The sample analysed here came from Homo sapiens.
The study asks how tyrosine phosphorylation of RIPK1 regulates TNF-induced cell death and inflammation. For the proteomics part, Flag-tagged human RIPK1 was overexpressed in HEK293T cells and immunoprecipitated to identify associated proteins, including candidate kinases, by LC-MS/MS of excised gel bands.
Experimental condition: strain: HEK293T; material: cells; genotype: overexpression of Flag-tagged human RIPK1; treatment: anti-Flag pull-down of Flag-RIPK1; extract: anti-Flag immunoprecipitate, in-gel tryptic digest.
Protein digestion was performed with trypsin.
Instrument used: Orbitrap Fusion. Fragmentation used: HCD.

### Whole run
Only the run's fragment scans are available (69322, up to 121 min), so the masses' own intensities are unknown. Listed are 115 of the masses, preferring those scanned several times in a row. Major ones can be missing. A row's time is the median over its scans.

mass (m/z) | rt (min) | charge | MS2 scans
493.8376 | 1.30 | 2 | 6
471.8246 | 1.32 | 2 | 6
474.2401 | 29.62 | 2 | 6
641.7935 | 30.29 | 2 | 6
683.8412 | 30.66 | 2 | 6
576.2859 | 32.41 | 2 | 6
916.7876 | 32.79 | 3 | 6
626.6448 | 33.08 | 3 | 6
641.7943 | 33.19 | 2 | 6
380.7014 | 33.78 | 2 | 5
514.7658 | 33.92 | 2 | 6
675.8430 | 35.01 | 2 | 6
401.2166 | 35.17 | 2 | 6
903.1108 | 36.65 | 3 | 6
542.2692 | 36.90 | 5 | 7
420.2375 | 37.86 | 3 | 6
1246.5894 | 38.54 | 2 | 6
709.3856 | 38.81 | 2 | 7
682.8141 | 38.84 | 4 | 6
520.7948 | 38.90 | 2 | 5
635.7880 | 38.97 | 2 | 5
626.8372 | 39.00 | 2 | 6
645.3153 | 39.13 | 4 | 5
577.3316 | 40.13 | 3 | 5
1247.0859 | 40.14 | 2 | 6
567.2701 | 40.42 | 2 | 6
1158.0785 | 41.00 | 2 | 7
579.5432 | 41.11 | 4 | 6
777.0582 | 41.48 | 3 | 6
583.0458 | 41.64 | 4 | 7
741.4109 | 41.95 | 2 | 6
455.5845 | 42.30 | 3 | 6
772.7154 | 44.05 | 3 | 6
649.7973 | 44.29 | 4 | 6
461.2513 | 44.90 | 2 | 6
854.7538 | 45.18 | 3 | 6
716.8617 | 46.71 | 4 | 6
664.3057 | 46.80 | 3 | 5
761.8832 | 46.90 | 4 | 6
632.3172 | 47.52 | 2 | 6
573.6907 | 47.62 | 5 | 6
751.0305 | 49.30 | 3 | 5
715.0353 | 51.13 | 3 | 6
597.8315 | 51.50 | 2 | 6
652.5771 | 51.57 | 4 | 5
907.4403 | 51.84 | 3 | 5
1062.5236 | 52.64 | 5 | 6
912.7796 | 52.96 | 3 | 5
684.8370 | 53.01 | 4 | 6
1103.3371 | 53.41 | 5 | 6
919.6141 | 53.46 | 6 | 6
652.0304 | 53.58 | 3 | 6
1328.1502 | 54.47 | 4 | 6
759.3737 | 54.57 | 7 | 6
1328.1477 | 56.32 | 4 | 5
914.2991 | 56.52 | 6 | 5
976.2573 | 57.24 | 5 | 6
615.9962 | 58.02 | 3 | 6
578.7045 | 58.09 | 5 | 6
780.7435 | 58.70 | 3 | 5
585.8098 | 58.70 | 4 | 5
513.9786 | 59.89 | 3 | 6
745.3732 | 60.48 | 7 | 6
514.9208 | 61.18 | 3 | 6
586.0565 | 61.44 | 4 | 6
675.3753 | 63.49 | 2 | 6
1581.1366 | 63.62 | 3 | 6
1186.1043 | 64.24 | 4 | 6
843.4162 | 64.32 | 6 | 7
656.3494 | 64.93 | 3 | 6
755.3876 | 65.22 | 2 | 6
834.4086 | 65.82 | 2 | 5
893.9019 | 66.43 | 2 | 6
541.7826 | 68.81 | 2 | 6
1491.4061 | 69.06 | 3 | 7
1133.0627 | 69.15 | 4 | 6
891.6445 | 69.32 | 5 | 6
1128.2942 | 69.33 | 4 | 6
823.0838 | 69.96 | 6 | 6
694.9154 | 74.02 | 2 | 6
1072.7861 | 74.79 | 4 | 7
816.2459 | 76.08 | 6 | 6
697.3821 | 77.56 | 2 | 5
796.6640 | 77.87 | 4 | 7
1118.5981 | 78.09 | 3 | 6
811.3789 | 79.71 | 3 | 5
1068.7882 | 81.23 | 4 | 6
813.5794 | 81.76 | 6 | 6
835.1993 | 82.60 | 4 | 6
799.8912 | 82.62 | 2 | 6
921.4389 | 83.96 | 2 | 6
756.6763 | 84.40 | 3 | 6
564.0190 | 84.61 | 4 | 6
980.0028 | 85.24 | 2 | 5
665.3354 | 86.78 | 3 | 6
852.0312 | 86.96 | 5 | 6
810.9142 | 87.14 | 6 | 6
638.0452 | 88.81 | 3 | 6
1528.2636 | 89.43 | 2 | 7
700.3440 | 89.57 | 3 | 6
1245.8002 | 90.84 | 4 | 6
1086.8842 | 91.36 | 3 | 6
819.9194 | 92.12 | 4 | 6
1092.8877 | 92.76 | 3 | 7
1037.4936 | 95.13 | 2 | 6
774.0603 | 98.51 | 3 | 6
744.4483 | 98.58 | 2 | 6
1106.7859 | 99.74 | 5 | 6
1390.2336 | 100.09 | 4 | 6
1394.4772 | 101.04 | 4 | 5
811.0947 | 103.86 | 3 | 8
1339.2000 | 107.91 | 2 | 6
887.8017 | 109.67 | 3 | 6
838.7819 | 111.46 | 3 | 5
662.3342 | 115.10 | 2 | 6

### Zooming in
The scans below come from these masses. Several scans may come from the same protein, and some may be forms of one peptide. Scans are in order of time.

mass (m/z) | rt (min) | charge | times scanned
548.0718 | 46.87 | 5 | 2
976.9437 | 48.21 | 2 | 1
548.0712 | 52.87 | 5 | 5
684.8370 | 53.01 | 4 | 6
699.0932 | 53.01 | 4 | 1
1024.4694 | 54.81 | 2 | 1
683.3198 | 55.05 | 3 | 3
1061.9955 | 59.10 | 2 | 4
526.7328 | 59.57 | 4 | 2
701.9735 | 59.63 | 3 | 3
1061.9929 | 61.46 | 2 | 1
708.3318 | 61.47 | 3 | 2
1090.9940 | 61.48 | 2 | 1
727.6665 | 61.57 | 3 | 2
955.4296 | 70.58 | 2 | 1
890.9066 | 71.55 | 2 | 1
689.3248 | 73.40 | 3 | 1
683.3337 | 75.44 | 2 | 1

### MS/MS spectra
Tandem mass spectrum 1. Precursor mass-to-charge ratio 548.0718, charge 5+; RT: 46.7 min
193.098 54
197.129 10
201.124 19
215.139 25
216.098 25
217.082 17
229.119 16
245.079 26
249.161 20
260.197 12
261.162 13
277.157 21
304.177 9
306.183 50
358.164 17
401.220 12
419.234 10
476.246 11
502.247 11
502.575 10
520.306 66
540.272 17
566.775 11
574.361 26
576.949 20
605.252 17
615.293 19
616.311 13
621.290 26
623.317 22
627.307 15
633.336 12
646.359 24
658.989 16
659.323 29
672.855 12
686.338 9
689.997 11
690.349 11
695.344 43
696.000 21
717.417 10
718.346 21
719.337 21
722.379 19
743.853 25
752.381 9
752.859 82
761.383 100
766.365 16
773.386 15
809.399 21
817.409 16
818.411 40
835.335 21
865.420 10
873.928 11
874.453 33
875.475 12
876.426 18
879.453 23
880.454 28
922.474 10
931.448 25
Fragment matches:
358.16 → IDE internal
401.22 → b4-H2O
419.23 → b4
502.25 → y12+++
574.36 → y5
616.31 → b6-H2O
621.29 → y15+++
658.99 → y16+++
659.32 → y16+++ 13C
686.34 → y11-H2O++
695.34 → y11++
743.85 → y12-H2O++
752.86 → y12++
773.39 → y19+++
809.40 → y13++
865.42 → y14-NH3++
873.93 → y14++
875.48 → b8
931.45 → y15++
Top hit: LGFTQSQIDEIDHDYERDGLKEK 0.90

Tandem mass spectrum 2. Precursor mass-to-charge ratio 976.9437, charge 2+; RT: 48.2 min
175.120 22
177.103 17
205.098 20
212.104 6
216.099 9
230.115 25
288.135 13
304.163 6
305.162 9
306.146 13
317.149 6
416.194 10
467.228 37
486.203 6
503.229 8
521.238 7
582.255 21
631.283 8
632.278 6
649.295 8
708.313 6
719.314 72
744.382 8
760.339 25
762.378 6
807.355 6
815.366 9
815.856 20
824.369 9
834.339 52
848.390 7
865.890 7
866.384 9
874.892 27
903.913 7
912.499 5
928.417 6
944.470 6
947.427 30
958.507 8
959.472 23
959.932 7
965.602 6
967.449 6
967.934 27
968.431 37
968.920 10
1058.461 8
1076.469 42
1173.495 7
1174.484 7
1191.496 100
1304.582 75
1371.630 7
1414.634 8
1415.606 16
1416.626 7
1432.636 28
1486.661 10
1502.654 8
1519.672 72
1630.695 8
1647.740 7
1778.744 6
Fragment matches:
175.12 → y1
177.10 → a2
205.10 → b2
212.10 → TQ-H2O internal
216.10 → QS internal
230.12 → TQ internal
288.14 → b3-H2O
304.16 → y2
306.15 → b3
317.15 → TQS internal
416.19 → b4-H2O
467.23 → y3
503.23 → b5-H2O
521.24 → b5
582.26 → y4
631.28 → b6-H2O
649.30 → b6
708.31 → y11-NH3++
719.31 → y5
760.34 → y12++
762.38 → b7
815.37 → y13-H2O++
815.86 → y13-NH3++
824.37 → y13++
834.34 → y6
865.89 → y14-H2O++
866.38 → y14-NH3++
874.89 → y14++
947.43 → y7
967.93 → parent-H2O++
968.43 → parent-NH3++
1058.46 → y8-H2O
1076.47 → y8
1173.50 → y9-H2O
1191.50 → y9
1304.58 → y10
1371.63 → b12
1414.63 → y11-H2O
1415.61 → y11-NH3
1432.64 → y11
1486.66 → b13
1502.65 → y12-NH3
1519.67 → y12
1630.70 → y13-NH3
1647.74 → y13
1778.74 → b15
Top hit: GFTQSQIDEIDHDYER 0.99

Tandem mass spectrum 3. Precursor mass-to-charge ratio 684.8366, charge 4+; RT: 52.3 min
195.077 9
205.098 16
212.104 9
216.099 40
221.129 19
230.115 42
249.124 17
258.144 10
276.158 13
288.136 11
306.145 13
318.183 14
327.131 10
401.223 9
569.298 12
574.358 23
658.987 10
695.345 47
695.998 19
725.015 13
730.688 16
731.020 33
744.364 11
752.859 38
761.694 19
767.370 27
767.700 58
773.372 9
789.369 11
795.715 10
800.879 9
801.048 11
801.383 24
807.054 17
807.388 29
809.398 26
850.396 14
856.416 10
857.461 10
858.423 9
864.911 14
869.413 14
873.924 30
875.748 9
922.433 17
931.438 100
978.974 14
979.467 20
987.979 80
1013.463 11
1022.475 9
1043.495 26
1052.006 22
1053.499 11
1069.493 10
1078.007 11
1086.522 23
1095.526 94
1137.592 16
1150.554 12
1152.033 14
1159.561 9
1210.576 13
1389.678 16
Same neutral mass as scan 1, in a different charge state, but 6 min later. Shared peaks include scan 1's y5, y11++, y12++, y13++, y14++, y15++, y16+++ and y19+++.
Fragment matches:
205.10 → GF internal
212.10 → TQ-H2O internal
216.10 → QS internal
221.13 → FT-CO internal
230.12 → TQ internal
249.12 → FT internal
258.14 → y2-H2O
276.16 → y2
288.14 → GFT-H2O internal
306.15 → GFT internal
318.18 → b3
401.22 → b4-H2O
569.30 → y9++
574.36 → y5
658.99 → y16+++
695.35 → y11++
730.69 → y18+++
731.02 → y18+++ 13C
744.36 → b7-H2O
752.86 → y12++
773.37 → y19+++
800.88 → y13-NH3++
807.05 → y20+++
807.39 → y20+++ 13C
809.40 → y13++
857.46 → b8-H2O
864.91 → y14-H2O++
873.92 → y14++
922.43 → y15-H2O++
931.44 → y15++
978.97 → y16-H2O++
979.47 → y16-NH3++
987.98 → y16++
1043.50 → y17-NH3++
1052.01 → y17++
1086.52 → y18-H2O++
1095.53 → y18++
1137.59 → y9
1150.55 → y19-H2O++
1159.56 → y19++
1389.68 → y11
Top hit: LGFTQSQIDEIDHDYERDGLKEK 0.99

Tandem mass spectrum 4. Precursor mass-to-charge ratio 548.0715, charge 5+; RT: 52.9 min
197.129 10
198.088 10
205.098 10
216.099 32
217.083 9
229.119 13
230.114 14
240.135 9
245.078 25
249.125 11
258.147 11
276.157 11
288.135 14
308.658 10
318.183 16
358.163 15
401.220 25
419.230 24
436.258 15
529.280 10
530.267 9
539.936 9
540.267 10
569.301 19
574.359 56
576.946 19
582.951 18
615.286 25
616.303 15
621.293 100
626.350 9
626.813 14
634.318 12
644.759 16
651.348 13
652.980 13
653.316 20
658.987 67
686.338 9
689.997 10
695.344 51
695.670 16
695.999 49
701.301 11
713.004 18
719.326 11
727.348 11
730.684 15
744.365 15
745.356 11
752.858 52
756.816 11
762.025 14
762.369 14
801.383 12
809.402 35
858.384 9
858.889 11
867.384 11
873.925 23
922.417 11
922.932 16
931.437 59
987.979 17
The same precursor as scan 1, but 6 min later. The peaks in common include scan 1's y5, y11++, y12++, y13++, y14++, y15++, y15+++ and y16+++.
Fragment matches:
198.09 → QS-H2O internal
205.10 → GF internal
216.10 → QS internal
217.08 → DE-CO internal
229.12 → ID internal
230.11 → TQ internal
245.08 → DE internal
249.13 → FT internal
258.15 → y2-H2O
276.16 → y2
318.18 → b3
358.16 → IDE internal
401.22 → b4-H2O
419.23 → b4
529.28 → b5-H2O
530.27 → b5-NH3
539.94 → y13+++
540.27 → y13+++ 13C
569.30 → y9++
574.36 → y5
582.95 → y14+++
621.29 → y15+++
626.81 → y10++
634.32 → b6
658.99 → y16+++
686.34 → y11-H2O++
695.34 → y11++
730.68 → y18+++
744.37 → b7-H2O
745.36 → b7-NH3
752.86 → y12++
809.40 → y13++
873.93 → y14++
931.44 → y15++
987.98 → y16++
Top hit: LGFTQSQIDEIDHDYERDGLKEK 0.99

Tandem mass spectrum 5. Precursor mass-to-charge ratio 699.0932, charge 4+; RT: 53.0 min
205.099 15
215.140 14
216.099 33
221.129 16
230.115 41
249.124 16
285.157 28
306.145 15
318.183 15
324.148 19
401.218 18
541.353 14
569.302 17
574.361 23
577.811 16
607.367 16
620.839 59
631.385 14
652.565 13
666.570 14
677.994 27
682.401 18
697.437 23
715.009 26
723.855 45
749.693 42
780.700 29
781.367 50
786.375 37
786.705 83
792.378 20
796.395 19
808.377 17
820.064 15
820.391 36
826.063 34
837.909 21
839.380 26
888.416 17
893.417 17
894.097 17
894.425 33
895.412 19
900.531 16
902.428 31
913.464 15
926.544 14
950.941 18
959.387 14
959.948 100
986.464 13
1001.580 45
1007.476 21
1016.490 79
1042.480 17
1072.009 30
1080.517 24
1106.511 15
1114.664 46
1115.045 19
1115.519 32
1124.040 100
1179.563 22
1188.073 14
Compared with scan 1, this peptide measures about 57.02 Da heavier. The peaks in common include scan 1's y5. Moved by the same mass, divided by the ion's charge: scan 1's y11++ to 723.86, y12++ to 781.37, y13++ to 837.91, y14++ to 902.43, y15++ to 959.95.
Fragment matches:
205.10 → GF internal
216.10 → QS internal
221.13 → FT-CO internal
230.12 → TQ internal
249.12 → FT internal
306.15 → GFT internal
318.18 → b3
401.22 → b4-H2O
569.30 → y9++
574.36 → y5
677.99 → y16+++
723.86 → y11++
749.69 → y18+++
781.37 → y12++
792.38 → y19+++
826.06 → y20+++
837.91 → y13++
893.42 → y14-H2O++
894.10 → y22+++
894.43 → y22+++ 13C
902.43 → y14++
950.94 → y15-H2O++
959.95 → y15++
1007.48 → y16-H2O++
1016.49 → y16++
1072.01 → y17-NH3++
1080.52 → y17++
1115.05 → y18-H2O++
1115.52 → y18-NH3++
1124.04 → y18++
1179.56 → y19-NH3++
1188.07 → y19++
Top hit: LGFTQSQIDEIDH(cam)DYERDGLKEK 0.50; or LGFTQSQIDEIDHDYERDGLK(cam)EK 0.10; or LGFTQSQIDEIDHD(cam)YERDGLKEK 0.05; or other 0.35

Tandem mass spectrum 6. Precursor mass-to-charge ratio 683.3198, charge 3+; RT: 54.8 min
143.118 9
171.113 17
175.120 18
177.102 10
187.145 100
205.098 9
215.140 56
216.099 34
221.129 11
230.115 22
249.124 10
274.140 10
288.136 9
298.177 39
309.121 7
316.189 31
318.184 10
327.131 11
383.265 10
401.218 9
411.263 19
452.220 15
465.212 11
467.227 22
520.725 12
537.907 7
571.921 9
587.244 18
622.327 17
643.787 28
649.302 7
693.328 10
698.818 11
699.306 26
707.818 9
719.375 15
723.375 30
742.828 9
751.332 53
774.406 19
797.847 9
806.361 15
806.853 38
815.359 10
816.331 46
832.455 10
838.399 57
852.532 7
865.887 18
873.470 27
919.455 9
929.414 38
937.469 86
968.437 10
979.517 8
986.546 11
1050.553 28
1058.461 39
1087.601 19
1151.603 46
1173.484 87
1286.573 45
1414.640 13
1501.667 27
Fragment matches:
143.12 → a2
171.11 → b2
175.12 → y1
177.10 → GF-CO internal
205.10 → GF internal
216.10 → QS internal
221.13 → FT-CO internal
230.12 → TQ internal
249.12 → FT internal
318.18 → b3
401.22 → b4-H2O
465.21 → y7++
467.23 → y3
520.73 → y8-H2O++
587.24 → y9++
643.79 → y10++
698.82 → y11-H2O++
699.31 → y11-NH3++
707.82 → y11++
742.83 → y12-NH3++
751.33 → y12++
806.36 → y13-H2O++
806.85 → y13-NH3++
815.36 → y13++
816.33 → y6
865.89 → y14++
929.41 → y7
1058.46 → y8
1173.48 → y9
1286.57 → y10
1414.64 → y11
1501.67 → y12
Top hit: LGFTQSQIDEID(-h2o)HDYER 0.45; or LGFTQSQIDEIDHD(-h2o)YER 0.45

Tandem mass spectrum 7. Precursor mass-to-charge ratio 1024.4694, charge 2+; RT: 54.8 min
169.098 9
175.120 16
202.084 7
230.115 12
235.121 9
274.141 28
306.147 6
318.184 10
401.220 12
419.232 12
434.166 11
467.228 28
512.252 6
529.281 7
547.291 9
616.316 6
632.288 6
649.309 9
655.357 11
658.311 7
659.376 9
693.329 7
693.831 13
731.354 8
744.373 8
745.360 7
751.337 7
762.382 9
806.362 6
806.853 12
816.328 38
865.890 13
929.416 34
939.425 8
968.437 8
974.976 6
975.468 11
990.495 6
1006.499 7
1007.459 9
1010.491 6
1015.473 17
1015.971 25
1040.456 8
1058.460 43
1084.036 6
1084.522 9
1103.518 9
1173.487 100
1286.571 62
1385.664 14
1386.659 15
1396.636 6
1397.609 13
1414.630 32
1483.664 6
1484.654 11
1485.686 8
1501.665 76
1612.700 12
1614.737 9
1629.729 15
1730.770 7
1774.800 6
Fragment matches:
175.12 → y1
230.12 → TQ internal
306.15 → GFT internal
318.18 → b3
401.22 → b4-H2O
419.23 → b4
467.23 → y3
529.28 → b5-H2O
547.29 → b5
616.32 → b6-H2O
744.37 → b7-H2O
745.36 → b7-NH3
751.34 → y12++
762.38 → b7
806.36 → y13-H2O++
806.85 → y13-NH3++
816.33 → y6
865.89 → y14++
929.42 → y7
939.43 → y15++
990.50 → b9
1015.47 → parent-H2O++
1015.97 → parent-NH3++
1040.46 → y8-H2O
1058.46 → y8
1173.49 → y9
1286.57 → y10
1397.61 → y11-NH3
1414.63 → y11
1483.66 → y12-H2O
1501.67 → y12
1612.70 → y13-NH3
1629.73 → y13
1730.77 → y14
Top hit: LGFTQSQIDEID(-h2o)HDYER 0.45; or LGFTQSQIDEIDHD(-h2o)YER 0.45

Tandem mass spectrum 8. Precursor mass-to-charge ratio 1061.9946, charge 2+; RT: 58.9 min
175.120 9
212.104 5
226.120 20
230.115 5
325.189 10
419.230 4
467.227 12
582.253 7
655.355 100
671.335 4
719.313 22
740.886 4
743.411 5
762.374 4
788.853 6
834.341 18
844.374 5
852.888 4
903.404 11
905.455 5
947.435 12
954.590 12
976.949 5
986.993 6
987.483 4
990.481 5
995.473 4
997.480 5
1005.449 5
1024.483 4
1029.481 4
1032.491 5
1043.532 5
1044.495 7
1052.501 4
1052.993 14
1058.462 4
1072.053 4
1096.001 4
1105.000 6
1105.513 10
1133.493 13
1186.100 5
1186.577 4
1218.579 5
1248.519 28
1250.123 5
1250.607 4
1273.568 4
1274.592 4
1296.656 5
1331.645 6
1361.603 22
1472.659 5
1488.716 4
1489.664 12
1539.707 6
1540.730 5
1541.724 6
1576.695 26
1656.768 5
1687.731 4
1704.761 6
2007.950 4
Relative to scan 2, this peptide measures about 170.10 Da heavier. Shared peaks include scan 2's y1, y3, y4, y5, y6 and y7. Shifted by that mass: scan 2's b12 to 1541.72 (b13 here), b13 to 1656.77 (b14 here), y9 to 1361.60 (y10 here).
Fragment matches:
175.12 → y1
212.10 → TQ-H2O internal
230.12 → TQ internal
419.23 → b4
467.23 → y3
582.25 → y4
719.31 → y5
762.37 → b7
788.85 → y12++
834.34 → y6
844.37 → y13-NH3++
852.89 → y13++
903.40 → y14++
947.44 → y7
976.95 → y15++
990.48 → b9
1005.45 → y16++
1052.99 → parent-H2O++
1133.49 → y8
1248.52 → y9
1361.60 → y10
1489.66 → y11
1541.72 → b13
1576.70 → y12
1656.77 → b14
1687.73 → y13-NH3
1704.76 → y13
Top hit: LGFTQSQIDE(cam)IDHDYER 0.90

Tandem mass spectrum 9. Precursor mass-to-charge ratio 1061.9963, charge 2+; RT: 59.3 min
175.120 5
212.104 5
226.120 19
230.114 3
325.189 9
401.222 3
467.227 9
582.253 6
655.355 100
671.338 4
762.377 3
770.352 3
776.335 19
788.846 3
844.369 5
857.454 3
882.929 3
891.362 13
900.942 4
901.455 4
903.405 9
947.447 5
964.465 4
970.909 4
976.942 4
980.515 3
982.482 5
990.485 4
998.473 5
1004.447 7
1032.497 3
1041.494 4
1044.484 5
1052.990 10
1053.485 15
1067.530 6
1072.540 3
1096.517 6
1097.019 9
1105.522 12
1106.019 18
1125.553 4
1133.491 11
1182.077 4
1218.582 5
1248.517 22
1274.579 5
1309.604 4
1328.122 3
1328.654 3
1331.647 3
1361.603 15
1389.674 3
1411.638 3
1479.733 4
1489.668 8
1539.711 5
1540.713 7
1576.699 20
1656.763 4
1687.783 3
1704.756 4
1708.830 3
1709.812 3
Same precursor as scan 8 and at about the same time. A modification may sit on another residue here, which would move the fragments between the two sites. Shared peaks include scan 8's y9, y10, y11, y12, y12++, y13, y14++ and y15++.
Fragment matches:
175.12 → y1
401.22 → b4-H2O
467.23 → y3
582.25 → y4
762.38 → b7
776.34 → y5
788.85 → y12++
844.37 → y13-NH3++
857.45 → b8-H2O
891.36 → y6
903.41 → y14++
976.94 → y15++
990.49 → b9
1004.45 → y7
1052.99 → parent-H2O++
1053.49 → parent-NH3++
1133.49 → y8
1248.52 → y9
1361.60 → y10
1489.67 → y11
1576.70 → y12
1656.76 → b14
1704.76 → y13
Top hit: LGFTQSQIDEIDH(cam)DYER 0.90

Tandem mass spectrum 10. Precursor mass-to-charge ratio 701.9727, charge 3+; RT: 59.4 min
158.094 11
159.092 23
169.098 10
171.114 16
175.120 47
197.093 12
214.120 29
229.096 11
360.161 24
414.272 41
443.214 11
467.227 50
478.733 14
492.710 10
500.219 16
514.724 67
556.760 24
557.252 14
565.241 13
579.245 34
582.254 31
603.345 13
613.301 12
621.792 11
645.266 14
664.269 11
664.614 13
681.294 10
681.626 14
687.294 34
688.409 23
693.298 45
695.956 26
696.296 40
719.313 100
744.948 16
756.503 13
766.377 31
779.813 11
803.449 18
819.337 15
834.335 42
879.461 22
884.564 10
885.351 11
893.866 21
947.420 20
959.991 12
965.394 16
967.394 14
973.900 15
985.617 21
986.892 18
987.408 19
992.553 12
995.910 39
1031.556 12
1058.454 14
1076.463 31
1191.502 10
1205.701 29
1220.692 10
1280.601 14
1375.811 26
Compared with scan 8, this peptide measures about 19.08 Da lighter. Recurring here: scan 8's y1, y3, y4, y5, y6 and y7. Moved by the same mass, divided by the ion's charge: scan 8's y14++ to 893.87, y15++ to 967.39, y16++ to 995.91.
Fragment matches:
158.09 → y1-NH3
171.11 → b2
175.12 → y1
360.16 → y5++
467.23 → y3
582.25 → y4
645.27 → y15+++
695.96 → parent-H2O+++
696.30 → parent-NH3+++
719.31 → y5
819.34 → b14++
834.34 → y6
885.35 → y14-NH3++
893.87 → y14++
947.42 → y7
965.39 → b16++
967.39 → y15++
986.89 → y16-H2O++
987.41 → y16-NH3++
995.91 → y16++
1058.45 → y8-H2O
1076.46 → y8
Top hit: LGFTQSQIDEIDHDYER with a calcium ion in place of two protons (+37.947 Da) (unlocalised) 0.90

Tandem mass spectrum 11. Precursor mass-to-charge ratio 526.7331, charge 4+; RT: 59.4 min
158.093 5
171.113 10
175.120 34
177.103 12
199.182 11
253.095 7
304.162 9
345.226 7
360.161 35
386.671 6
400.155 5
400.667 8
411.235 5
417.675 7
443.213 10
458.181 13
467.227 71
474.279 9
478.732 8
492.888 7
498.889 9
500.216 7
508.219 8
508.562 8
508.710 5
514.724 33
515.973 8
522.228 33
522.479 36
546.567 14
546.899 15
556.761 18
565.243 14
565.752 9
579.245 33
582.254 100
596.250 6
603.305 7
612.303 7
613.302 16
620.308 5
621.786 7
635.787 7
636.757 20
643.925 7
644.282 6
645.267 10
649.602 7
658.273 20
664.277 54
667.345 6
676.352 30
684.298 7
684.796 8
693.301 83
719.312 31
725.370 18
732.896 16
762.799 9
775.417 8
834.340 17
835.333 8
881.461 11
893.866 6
Same neutral mass as scan 10, at another charge and at about the same time. Recurring here: that scan's y1, y3, y4, y5, y5++, y6, y14++ and y15+++.
Fragment matches:
158.09 → y1-NH3
171.11 → b2
175.12 → y1
253.10 → DH internal
304.16 → y2
360.16 → y5++
417.68 → y6++
467.23 → y3
522.23 → parent-H2O++++
522.48 → parent-NH3++++
582.25 → y4
596.25 → y14+++
645.27 → y15+++
664.28 → y16+++
719.31 → y5
834.34 → y6
893.87 → y14++
Top hit: LGFTQSQIDEIDHDYER and a calcium ion in place of two protons (+37.947 Da), position not fixed by the fragments 0.90

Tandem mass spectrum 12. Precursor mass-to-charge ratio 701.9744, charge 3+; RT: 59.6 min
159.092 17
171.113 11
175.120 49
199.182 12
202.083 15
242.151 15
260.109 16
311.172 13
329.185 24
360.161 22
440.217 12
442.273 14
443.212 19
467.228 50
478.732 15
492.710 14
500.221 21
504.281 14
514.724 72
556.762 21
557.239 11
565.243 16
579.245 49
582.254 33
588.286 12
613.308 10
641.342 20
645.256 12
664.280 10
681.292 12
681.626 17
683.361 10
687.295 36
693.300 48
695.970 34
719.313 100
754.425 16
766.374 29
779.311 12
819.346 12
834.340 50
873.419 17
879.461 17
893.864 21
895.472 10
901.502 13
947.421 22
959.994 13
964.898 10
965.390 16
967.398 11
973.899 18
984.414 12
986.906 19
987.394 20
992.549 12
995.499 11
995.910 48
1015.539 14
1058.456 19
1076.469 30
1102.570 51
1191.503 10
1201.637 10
Same neutral mass as scan 11, in a different charge state and at about the same time. Recurring here: scan 11's y1, y3, y4, y5, y5++, y6, y14++ and y16+++.
Fragment matches:
171.11 → b2
175.12 → y1
242.15 → QI internal
311.17 → SQI-H2O internal
329.19 → SQI internal
360.16 → y5++
467.23 → y3
582.25 → y4
664.28 → y16+++
695.97 → parent-H2O+++
719.31 → y5
779.31 → y12++
819.35 → b14++
834.34 → y6
893.86 → y14++
947.42 → y7
965.39 → b16++
967.40 → y15++
986.91 → y16-H2O++
987.39 → y16-NH3++
995.91 → y16++
1058.46 → y8-H2O
1076.47 → y8
Top hit: LGFTQSQIDEIDHDYER with a calcium ion in place of two protons (+37.947 Da); the site is not settled 0.90

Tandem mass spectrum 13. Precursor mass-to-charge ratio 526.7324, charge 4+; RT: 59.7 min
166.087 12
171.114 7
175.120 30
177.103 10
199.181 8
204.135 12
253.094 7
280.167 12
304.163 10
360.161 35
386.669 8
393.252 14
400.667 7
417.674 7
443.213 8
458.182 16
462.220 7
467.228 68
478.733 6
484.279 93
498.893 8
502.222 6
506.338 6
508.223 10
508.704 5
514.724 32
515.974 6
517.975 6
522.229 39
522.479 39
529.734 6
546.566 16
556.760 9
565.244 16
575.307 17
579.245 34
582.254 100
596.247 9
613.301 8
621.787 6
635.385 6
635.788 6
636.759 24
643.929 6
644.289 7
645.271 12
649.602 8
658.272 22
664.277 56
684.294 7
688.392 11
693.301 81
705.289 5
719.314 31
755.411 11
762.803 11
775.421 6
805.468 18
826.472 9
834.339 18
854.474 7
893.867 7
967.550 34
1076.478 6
Same neutral mass as scan 12, in a different charge state and at about the same time. The peaks in common include that scan's y3, y4, y5, y5++, y6, y8, y14++ and y16+++.
Fragment matches:
171.11 → b2
175.12 → y1
253.09 → DH internal
304.16 → y2
360.16 → y5++
417.67 → y6++
467.23 → y3
522.23 → parent-H2O++++
522.48 → parent-NH3++++
529.73 → y8-H2O++
582.25 → y4
596.25 → y14+++
645.27 → y15+++
664.28 → y16+++
719.31 → y5
834.34 → y6
893.87 → y14++
1076.48 → y8
Top hit: LGFTQSQIDEIDHDYER with a calcium ion in place of two protons (+37.947 Da) (unlocalised) 0.90

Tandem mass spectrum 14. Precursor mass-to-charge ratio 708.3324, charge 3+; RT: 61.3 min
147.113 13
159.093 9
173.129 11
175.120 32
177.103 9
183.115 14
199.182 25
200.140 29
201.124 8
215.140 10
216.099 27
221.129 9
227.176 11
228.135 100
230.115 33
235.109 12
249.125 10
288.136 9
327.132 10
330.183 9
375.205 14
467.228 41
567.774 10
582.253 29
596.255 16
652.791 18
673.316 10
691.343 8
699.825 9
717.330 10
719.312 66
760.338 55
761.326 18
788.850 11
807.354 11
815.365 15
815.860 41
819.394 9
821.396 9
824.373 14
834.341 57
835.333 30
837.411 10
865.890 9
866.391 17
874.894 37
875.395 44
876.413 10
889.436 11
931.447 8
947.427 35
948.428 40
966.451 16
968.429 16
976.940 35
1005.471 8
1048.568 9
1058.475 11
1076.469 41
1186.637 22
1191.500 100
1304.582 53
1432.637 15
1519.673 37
The same neutral mass as scan 8, at another charge, but 2 min later. A modification may sit on another residue here, which would move the fragments between the two sites. The peaks in common include scan 8's y1, y3, y4, y5, y6 and y7.
Fragment matches:
175.12 → y1
200.14 → a2
216.10 → QS internal
221.13 → FT-CO internal
228.14 → b2
230.12 → TQ internal
249.13 → FT internal
375.21 → b3
467.23 → y3
582.25 → y4
596.26 → y9++
652.79 → y10++
691.34 → b6
719.31 → y5
760.34 → y12++
815.37 → y13-H2O++
815.86 → y13-NH3++
819.39 → b7
824.37 → y13++
834.34 → y6
865.89 → y14-H2O++
866.39 → y14-H2O++ 13C
874.89 → y14++
875.40 → y14++ 13C
947.43 → y7
948.43 → y15++
968.43 → y16-NH3++
976.94 → y16++
1076.47 → y8
1191.50 → y9
1304.58 → y10
1432.64 → y11
1519.67 → y12
Top hit: (cam)-LGFTQSQIDEIDHDYER 0.75; or other 0.25

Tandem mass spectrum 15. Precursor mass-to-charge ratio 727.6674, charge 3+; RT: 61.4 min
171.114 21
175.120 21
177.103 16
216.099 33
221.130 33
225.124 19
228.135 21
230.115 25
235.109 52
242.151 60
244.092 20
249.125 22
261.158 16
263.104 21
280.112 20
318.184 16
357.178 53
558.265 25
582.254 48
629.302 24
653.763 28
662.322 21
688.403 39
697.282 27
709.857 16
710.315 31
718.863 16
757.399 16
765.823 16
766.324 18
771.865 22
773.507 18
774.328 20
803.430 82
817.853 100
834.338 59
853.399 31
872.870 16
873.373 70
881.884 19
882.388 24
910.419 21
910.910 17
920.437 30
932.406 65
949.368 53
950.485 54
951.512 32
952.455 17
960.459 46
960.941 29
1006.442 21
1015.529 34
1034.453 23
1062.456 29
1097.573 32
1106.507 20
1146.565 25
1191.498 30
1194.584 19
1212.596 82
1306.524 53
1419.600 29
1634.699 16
Against scan 9, this peptide measures about 58.00 Da heavier. Moved by the same mass: scan 9's y5 to 834.34 (y6 here), y6 to 949.37 (y7 here), y7 to 1062.46 (y8 here), y8 to 1191.50 (y9 here), y9 to 1306.52 (y10 here).
Fragment matches:
171.11 → b2
318.18 → b3
357.18 → QID internal
582.25 → y4
653.76 → y10++
697.28 → y5
710.32 → y11++
765.82 → y12-NH3++
766.32 → y12-NH3++ 13C
774.33 → y12++
817.85 → y13++
834.34 → y6
872.87 → y14-H2O++
932.41 → y15++
949.37 → y7
1034.45 → y17++
1062.46 → y8
1191.50 → y9
1306.52 → y10
1419.60 → y11
1634.70 → y13
Top hit: LGFTQSQIDEIDHDYERD 0.99

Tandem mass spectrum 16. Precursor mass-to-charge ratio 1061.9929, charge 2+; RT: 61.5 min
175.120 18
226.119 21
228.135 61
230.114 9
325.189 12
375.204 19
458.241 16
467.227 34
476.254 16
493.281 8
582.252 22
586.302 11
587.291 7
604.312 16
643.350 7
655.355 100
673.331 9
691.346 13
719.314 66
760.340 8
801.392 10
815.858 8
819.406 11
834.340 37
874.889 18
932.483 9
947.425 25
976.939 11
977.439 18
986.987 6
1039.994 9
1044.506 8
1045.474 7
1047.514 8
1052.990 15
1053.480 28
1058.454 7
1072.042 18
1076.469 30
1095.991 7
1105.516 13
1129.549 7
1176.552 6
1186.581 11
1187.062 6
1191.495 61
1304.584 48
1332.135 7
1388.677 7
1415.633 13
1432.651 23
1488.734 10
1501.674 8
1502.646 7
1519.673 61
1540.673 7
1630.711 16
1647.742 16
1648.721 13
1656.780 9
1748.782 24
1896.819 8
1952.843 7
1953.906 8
Same precursor as scan 8, but 3 min later. A modification may sit on another residue here, which would move the fragments between the two sites. Recurring here: scan 8's y1, y3, y4, y5, y6 and y7.
Fragment matches:
175.12 → y1
228.14 → b2
230.11 → TQ internal
375.20 → b3
458.24 → b4-H2O
467.23 → y3
476.25 → b4
582.25 → y4
586.30 → b5-H2O
587.29 → b5-NH3
604.31 → b5
673.33 → b6-H2O
691.35 → b6
719.31 → y5
760.34 → y12++
801.39 → b7-H2O
815.86 → y13-NH3++
819.41 → b7
834.34 → y6
874.89 → y14++
932.48 → b8
947.43 → y7
976.94 → y16++
977.44 → y16++ 13C
1047.51 → b9
1052.99 → parent-H2O++
1053.48 → parent-NH3++
1058.45 → y8-H2O
1076.47 → y8
1176.55 → b10
1191.50 → y9
1304.58 → y10
1432.65 → y11
1501.67 → y12-H2O
1502.65 → y12-NH3
1519.67 → y12
1630.71 → y13-NH3
1647.74 → y13
1748.78 → y14
Top hit: (cam)-LGFTQSQIDEIDHDYER 0.70; or other 0.30

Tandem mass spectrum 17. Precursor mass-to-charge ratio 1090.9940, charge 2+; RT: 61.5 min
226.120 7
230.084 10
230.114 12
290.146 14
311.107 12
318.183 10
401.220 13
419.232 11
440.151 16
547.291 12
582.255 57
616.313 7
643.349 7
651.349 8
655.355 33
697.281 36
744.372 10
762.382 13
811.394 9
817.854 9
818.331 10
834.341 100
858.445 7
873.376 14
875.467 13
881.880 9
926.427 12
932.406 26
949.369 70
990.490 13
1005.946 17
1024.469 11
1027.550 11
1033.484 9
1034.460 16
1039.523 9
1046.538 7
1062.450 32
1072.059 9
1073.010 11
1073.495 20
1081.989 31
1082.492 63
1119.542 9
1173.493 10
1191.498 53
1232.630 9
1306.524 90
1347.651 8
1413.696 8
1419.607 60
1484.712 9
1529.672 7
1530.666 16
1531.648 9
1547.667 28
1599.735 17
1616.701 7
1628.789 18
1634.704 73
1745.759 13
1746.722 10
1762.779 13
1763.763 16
The same neutral mass as scan 15, in a different charge state and at about the same time. The peaks in common include scan 15's y8, y9, y10, y11, y13, y13++, y15++ and y17++.
Fragment matches:
230.11 → TQ internal
290.15 → y2
318.18 → b3
401.22 → b4-H2O
419.23 → b4
547.29 → b5
582.26 → y4
616.31 → b6-H2O
697.28 → y5
744.37 → b7-H2O
762.38 → b7
817.85 → y13++
834.34 → y6
858.45 → b8-NH3
875.47 → b8
881.88 → y14++
932.41 → y15++
949.37 → y7
990.49 → b9
1005.95 → y16++
1024.47 → b17++
1034.46 → y17++
1062.45 → y8
1081.99 → parent-H2O++
1082.49 → parent-NH3++
1119.54 → b10
1173.49 → y9-H2O
1191.50 → y9
1232.63 → b11
1306.52 → y10
1347.65 → b12
1419.61 → y11
1484.71 → b13
1529.67 → y12-H2O
1547.67 → y12
1599.74 → b14
1616.70 → y13-H2O
1634.70 → y13
1745.76 → b15-NH3
Top hit: LGFTQSQIDEIDHDYERD 0.99

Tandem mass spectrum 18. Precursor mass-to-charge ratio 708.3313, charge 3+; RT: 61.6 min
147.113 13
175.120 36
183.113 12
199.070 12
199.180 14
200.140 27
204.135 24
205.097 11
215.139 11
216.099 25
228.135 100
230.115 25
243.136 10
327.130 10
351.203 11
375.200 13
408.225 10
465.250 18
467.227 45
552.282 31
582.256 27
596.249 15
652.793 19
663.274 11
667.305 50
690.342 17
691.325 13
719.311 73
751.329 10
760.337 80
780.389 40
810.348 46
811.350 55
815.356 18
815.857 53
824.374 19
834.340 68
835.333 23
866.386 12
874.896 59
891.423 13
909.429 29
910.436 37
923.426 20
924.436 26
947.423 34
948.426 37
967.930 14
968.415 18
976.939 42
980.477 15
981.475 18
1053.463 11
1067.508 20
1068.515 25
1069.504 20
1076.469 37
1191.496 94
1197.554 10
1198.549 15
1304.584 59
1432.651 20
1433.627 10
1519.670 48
Same neutral mass as scan 8, at another charge, but 3 min later. A modification may sit on another residue here, which would move the fragments between the two sites. Shared peaks include scan 8's y1, y3, y4, y5, y6 and y7.
Fragment matches:
175.12 → y1
200.14 → a2
205.10 → GF internal
215.14 → EI-CO internal
216.10 → QS internal
228.14 → b2
230.12 → TQ internal
243.14 → EI internal
375.20 → b3
467.23 → y3
582.26 → y4
596.25 → y9++
652.79 → y10++
719.31 → y5
751.33 → y12-H2O++
760.34 → y12++
815.36 → y13-H2O++
815.86 → y13-NH3++
824.37 → y13++
834.34 → y6
866.39 → y14-NH3++
874.90 → y14++
947.42 → y7
948.43 → y15++
967.93 → y16-H2O++
968.42 → y16-NH3++
976.94 → y16++
1076.47 → y8
1191.50 → y9
1304.58 → y10
1432.65 → y11
1519.67 → y12
Top hit: (cam)-LGFTQSQIDEIDHDYER 0.75; or other 0.25

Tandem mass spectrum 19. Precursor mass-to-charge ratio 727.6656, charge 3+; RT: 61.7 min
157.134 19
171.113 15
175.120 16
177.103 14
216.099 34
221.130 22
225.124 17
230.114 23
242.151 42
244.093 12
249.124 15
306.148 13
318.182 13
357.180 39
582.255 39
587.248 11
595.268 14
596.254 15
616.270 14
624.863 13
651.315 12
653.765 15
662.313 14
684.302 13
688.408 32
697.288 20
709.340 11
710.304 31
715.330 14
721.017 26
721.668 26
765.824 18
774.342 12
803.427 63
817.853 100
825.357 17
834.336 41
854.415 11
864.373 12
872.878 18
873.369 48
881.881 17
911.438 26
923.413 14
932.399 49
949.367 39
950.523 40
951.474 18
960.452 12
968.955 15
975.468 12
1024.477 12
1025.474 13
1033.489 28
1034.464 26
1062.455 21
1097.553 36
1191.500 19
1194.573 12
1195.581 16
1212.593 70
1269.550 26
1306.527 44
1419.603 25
The same neutral mass as scan 17, at another charge and at about the same time. The peaks in common include that scan's y8, y9, y10, y11, y13++, y14++, y15++ and y17++.
Fragment matches:
171.11 → b2
216.10 → QS internal
221.13 → FT-CO internal
230.11 → TQ internal
242.15 → QI internal
249.12 → FT internal
306.15 → GFT internal
318.18 → b3
357.18 → QID internal
582.26 → y4
587.25 → y9-H2O++
596.25 → y9++
653.77 → y10++
697.29 → y5
710.30 → y11++
721.67 → parent-H2O+++
765.82 → y12-NH3++
774.34 → y12++
817.85 → y13++
834.34 → y6
881.88 → y14++
923.41 → y15-H2O++
932.40 → y15++
949.37 → y7
1024.48 → b17++
1034.46 → y17++
1062.46 → y8
1191.50 → y9
1306.53 → y10
1419.60 → y11
Top hit: LGFTQSQIDEIDHDYERD 0.99

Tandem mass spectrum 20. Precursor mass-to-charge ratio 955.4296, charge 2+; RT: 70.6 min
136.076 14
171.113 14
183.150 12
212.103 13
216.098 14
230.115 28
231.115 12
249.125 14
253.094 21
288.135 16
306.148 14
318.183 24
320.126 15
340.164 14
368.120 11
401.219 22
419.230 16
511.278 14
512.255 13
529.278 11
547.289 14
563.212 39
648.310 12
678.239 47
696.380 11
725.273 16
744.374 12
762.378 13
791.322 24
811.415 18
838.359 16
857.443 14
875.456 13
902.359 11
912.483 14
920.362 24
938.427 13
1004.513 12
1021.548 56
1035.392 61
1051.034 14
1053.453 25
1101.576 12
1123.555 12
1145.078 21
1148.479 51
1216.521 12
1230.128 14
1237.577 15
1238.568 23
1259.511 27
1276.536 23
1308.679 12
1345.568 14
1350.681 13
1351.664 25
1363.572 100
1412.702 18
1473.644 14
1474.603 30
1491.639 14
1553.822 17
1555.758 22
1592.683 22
Against scan 8, the neutral mass is about 213.13 Da lighter. Shared peaks include scan 8's b4 and b7. Moved by the same mass: scan 8's y8 to 920.36 (y7 here), y9 to 1035.39 (y8 here), y10 to 1148.48 (y9 here), y11 to 1276.54 (y10 here), y12 to 1363.57 (y11 here).
Fragment matches:
136.08 → Y immonium
171.11 → b2
212.10 → TQ-H2O internal
216.10 → QS internal
230.12 → TQ internal
231.12 → FT-H2O internal
249.13 → FT internal
253.09 → DH internal
288.14 → GFT-H2O internal
306.15 → GFT internal
318.18 → b3
368.12 → DHD internal
401.22 → b4-H2O
419.23 → b4
529.28 → b5-H2O
547.29 → b5
563.21 → y4
678.24 → y5
744.37 → b7-H2O
762.38 → b7
791.32 → y6
875.46 → b8
902.36 → y7-H2O
920.36 → y7
1035.39 → y8
1148.48 → y9
1259.51 → y10-NH3
1276.54 → y10
1345.57 → y11-H2O
1363.57 → y11
1474.60 → y12-NH3
1491.64 → y12
1592.68 → y13
Top hit: LGFTQSQIDEIDHDYE 0.99

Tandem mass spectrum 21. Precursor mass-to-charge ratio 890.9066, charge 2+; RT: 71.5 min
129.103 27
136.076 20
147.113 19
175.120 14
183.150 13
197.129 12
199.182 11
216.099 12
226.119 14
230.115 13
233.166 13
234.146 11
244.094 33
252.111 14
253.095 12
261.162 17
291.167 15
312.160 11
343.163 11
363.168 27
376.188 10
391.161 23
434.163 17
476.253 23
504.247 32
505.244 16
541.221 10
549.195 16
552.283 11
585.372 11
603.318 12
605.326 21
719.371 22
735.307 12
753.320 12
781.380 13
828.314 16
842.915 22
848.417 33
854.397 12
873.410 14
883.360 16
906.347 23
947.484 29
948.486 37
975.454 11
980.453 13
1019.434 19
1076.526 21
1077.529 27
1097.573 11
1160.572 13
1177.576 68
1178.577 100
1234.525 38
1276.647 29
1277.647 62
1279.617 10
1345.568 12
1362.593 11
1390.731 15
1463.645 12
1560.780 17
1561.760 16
Against scan 20, the neutral mass is about 129.05 Da lighter. Shifted by that mass: that scan's y4 to 434.16 (y3 here), y5 to 549.20 (y4 here), y8 to 906.35 (y7 here), y9 to 1019.43 (y8 here), y11 to 1234.53 (y10 here).
Fragment matches:
136.08 → Y immonium
434.16 → y3
549.20 → y4
906.35 → y7
1019.43 → y8
1234.53 → y10
1345.57 → y11-NH3
1362.59 → y11
1463.65 → y12
Top hit: LGFTQSQIDEIDHDY 0.90

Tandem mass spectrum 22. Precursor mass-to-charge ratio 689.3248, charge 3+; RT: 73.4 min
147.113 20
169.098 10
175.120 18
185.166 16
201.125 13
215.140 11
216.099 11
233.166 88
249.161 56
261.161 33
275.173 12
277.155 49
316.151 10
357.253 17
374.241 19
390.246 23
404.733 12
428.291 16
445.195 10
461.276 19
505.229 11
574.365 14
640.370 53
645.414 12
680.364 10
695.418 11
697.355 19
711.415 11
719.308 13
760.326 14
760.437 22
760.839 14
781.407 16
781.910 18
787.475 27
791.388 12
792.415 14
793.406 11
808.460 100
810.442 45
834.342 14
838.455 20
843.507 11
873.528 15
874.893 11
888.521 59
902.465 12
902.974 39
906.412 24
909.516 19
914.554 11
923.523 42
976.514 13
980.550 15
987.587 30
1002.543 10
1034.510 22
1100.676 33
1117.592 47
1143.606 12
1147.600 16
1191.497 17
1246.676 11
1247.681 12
Compared with scan 8, this peptide measures about 57.02 Da lighter. Shared peaks include that scan's y1, y5 and y6. Shifted by that mass, divided by the ion's charge: scan 8's y9 to 1191.50, y14++ to 874.89.
Fragment matches:
175.12 → y1
719.31 → y5
834.34 → y6
874.89 → y14++
1191.50 → y9
Top hit: LGFTQSQIDEIDHDYER 0.90
Probably co-isolated: LFEISDIVIKDSNTDVGAK [z=3] - y1 147.11, b2 261.16, y3 275.17, y4 374.24, y8 791.39, y10 1034.51, y11 1147.60, y12 1246.68

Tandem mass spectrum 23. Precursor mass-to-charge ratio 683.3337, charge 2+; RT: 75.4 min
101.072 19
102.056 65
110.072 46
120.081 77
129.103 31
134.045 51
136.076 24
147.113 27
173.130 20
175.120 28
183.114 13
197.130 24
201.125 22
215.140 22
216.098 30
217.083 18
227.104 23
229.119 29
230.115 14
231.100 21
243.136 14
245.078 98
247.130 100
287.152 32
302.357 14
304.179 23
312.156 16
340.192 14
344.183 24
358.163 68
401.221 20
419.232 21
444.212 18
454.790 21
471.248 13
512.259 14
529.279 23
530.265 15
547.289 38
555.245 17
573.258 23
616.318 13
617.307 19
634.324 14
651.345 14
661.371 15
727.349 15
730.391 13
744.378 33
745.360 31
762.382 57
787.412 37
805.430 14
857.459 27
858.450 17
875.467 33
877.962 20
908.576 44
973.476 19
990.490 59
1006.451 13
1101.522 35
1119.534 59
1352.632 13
Against scan 20, the neutral mass is about 544.19 Da lighter. Recurring here: scan 20's b4, b5, b7 and b8. Shifted by that mass: that scan's y5 to 134.05 (y1 here), y6 to 247.13 (y2 here).
Fragment matches:
101.07 → Q immonium
102.06 → E immonium
120.08 → F immonium
134.05 → y1
215.14 → EI-CO internal
216.10 → QS internal
217.08 → DE-CO internal
229.12 → y2-H2O
230.12 → TQ internal
243.14 → EI internal
245.08 → DE internal
247.13 → y2
358.16 → y3-H2O
401.22 → b4-H2O
419.23 → b4
444.21 → SQID internal
471.25 → IDEI internal
529.28 → b5-H2O
530.27 → b5-NH3
547.29 → b5
616.32 → b6-H2O
634.32 → b6
744.38 → b7-H2O
745.36 → b7-NH3
762.38 → b7
857.46 → b8-H2O
875.47 → b8
973.48 → b9-NH3
990.49 → b9
1101.52 → b10-H2O
1119.53 → b10
Top hit: LGFTQSQIDEID 0.99

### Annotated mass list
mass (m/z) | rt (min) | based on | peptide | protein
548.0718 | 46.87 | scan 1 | LGFTQSQIDEIDHDYERDGLKEK | RIPK1
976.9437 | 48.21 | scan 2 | GFTQSQIDEIDHDYER | RIPK1
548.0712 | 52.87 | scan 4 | LGFTQSQIDEIDHDYERDGLKEK | RIPK1
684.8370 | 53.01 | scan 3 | LGFTQSQIDEIDHDYERDGLKEK | RIPK1
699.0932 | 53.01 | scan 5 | LGFTQSQIDEIDH(cam)DYERDGLKEK (uncertain) | RIPK1, if the peptide is right
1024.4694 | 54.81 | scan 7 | LGFTQSQIDEID(-h2o)HDYER (site uncertain) | RIPK1
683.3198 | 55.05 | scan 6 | LGFTQSQIDEID(-h2o)HDYER (site uncertain) | RIPK1
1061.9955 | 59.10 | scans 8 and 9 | LGFTQSQIDEIDH(cam)DYER | RIPK1
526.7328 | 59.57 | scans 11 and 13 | LGFTQSQIDEIDHDYER with a calcium ion in place of two protons (+37.947 Da); the site is not settled | RIPK1
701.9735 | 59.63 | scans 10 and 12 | LGFTQSQIDEIDHDYER + a calcium ion in place of two protons (+37.947 Da) (site open) | RIPK1
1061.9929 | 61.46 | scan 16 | (cam)-LGFTQSQIDEIDHDYER (uncertain) | RIPK1, if the peptide is right
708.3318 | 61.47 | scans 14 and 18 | (cam)-LGFTQSQIDEIDHDYER (uncertain) | RIPK1, if the peptide is right
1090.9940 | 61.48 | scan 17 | LGFTQSQIDEIDHDYERD | RIPK1
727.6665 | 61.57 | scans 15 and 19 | LGFTQSQIDEIDHDYERD | RIPK1
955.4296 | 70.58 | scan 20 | LGFTQSQIDEIDHDYE | RIPK1
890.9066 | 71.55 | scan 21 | LGFTQSQIDEIDHDY | RIPK1
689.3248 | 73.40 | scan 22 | LGFTQSQIDEIDHDYER | RIPK1
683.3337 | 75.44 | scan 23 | LGFTQSQIDEID | RIPK1

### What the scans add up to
- Scans 1, 2, 3, 4, 6, 7, 8, 9, 10, 11, 12, 13, 15, 17, 19, 20, 21, 22 and 23: 7 peptides of Receptor-interacting serine/threonine-protein kinase 1 (RIPK1, Q13546). These scans cover residues 605-627 of its 671 residues. Scans 5, 14, 16 and 18 may belong here too.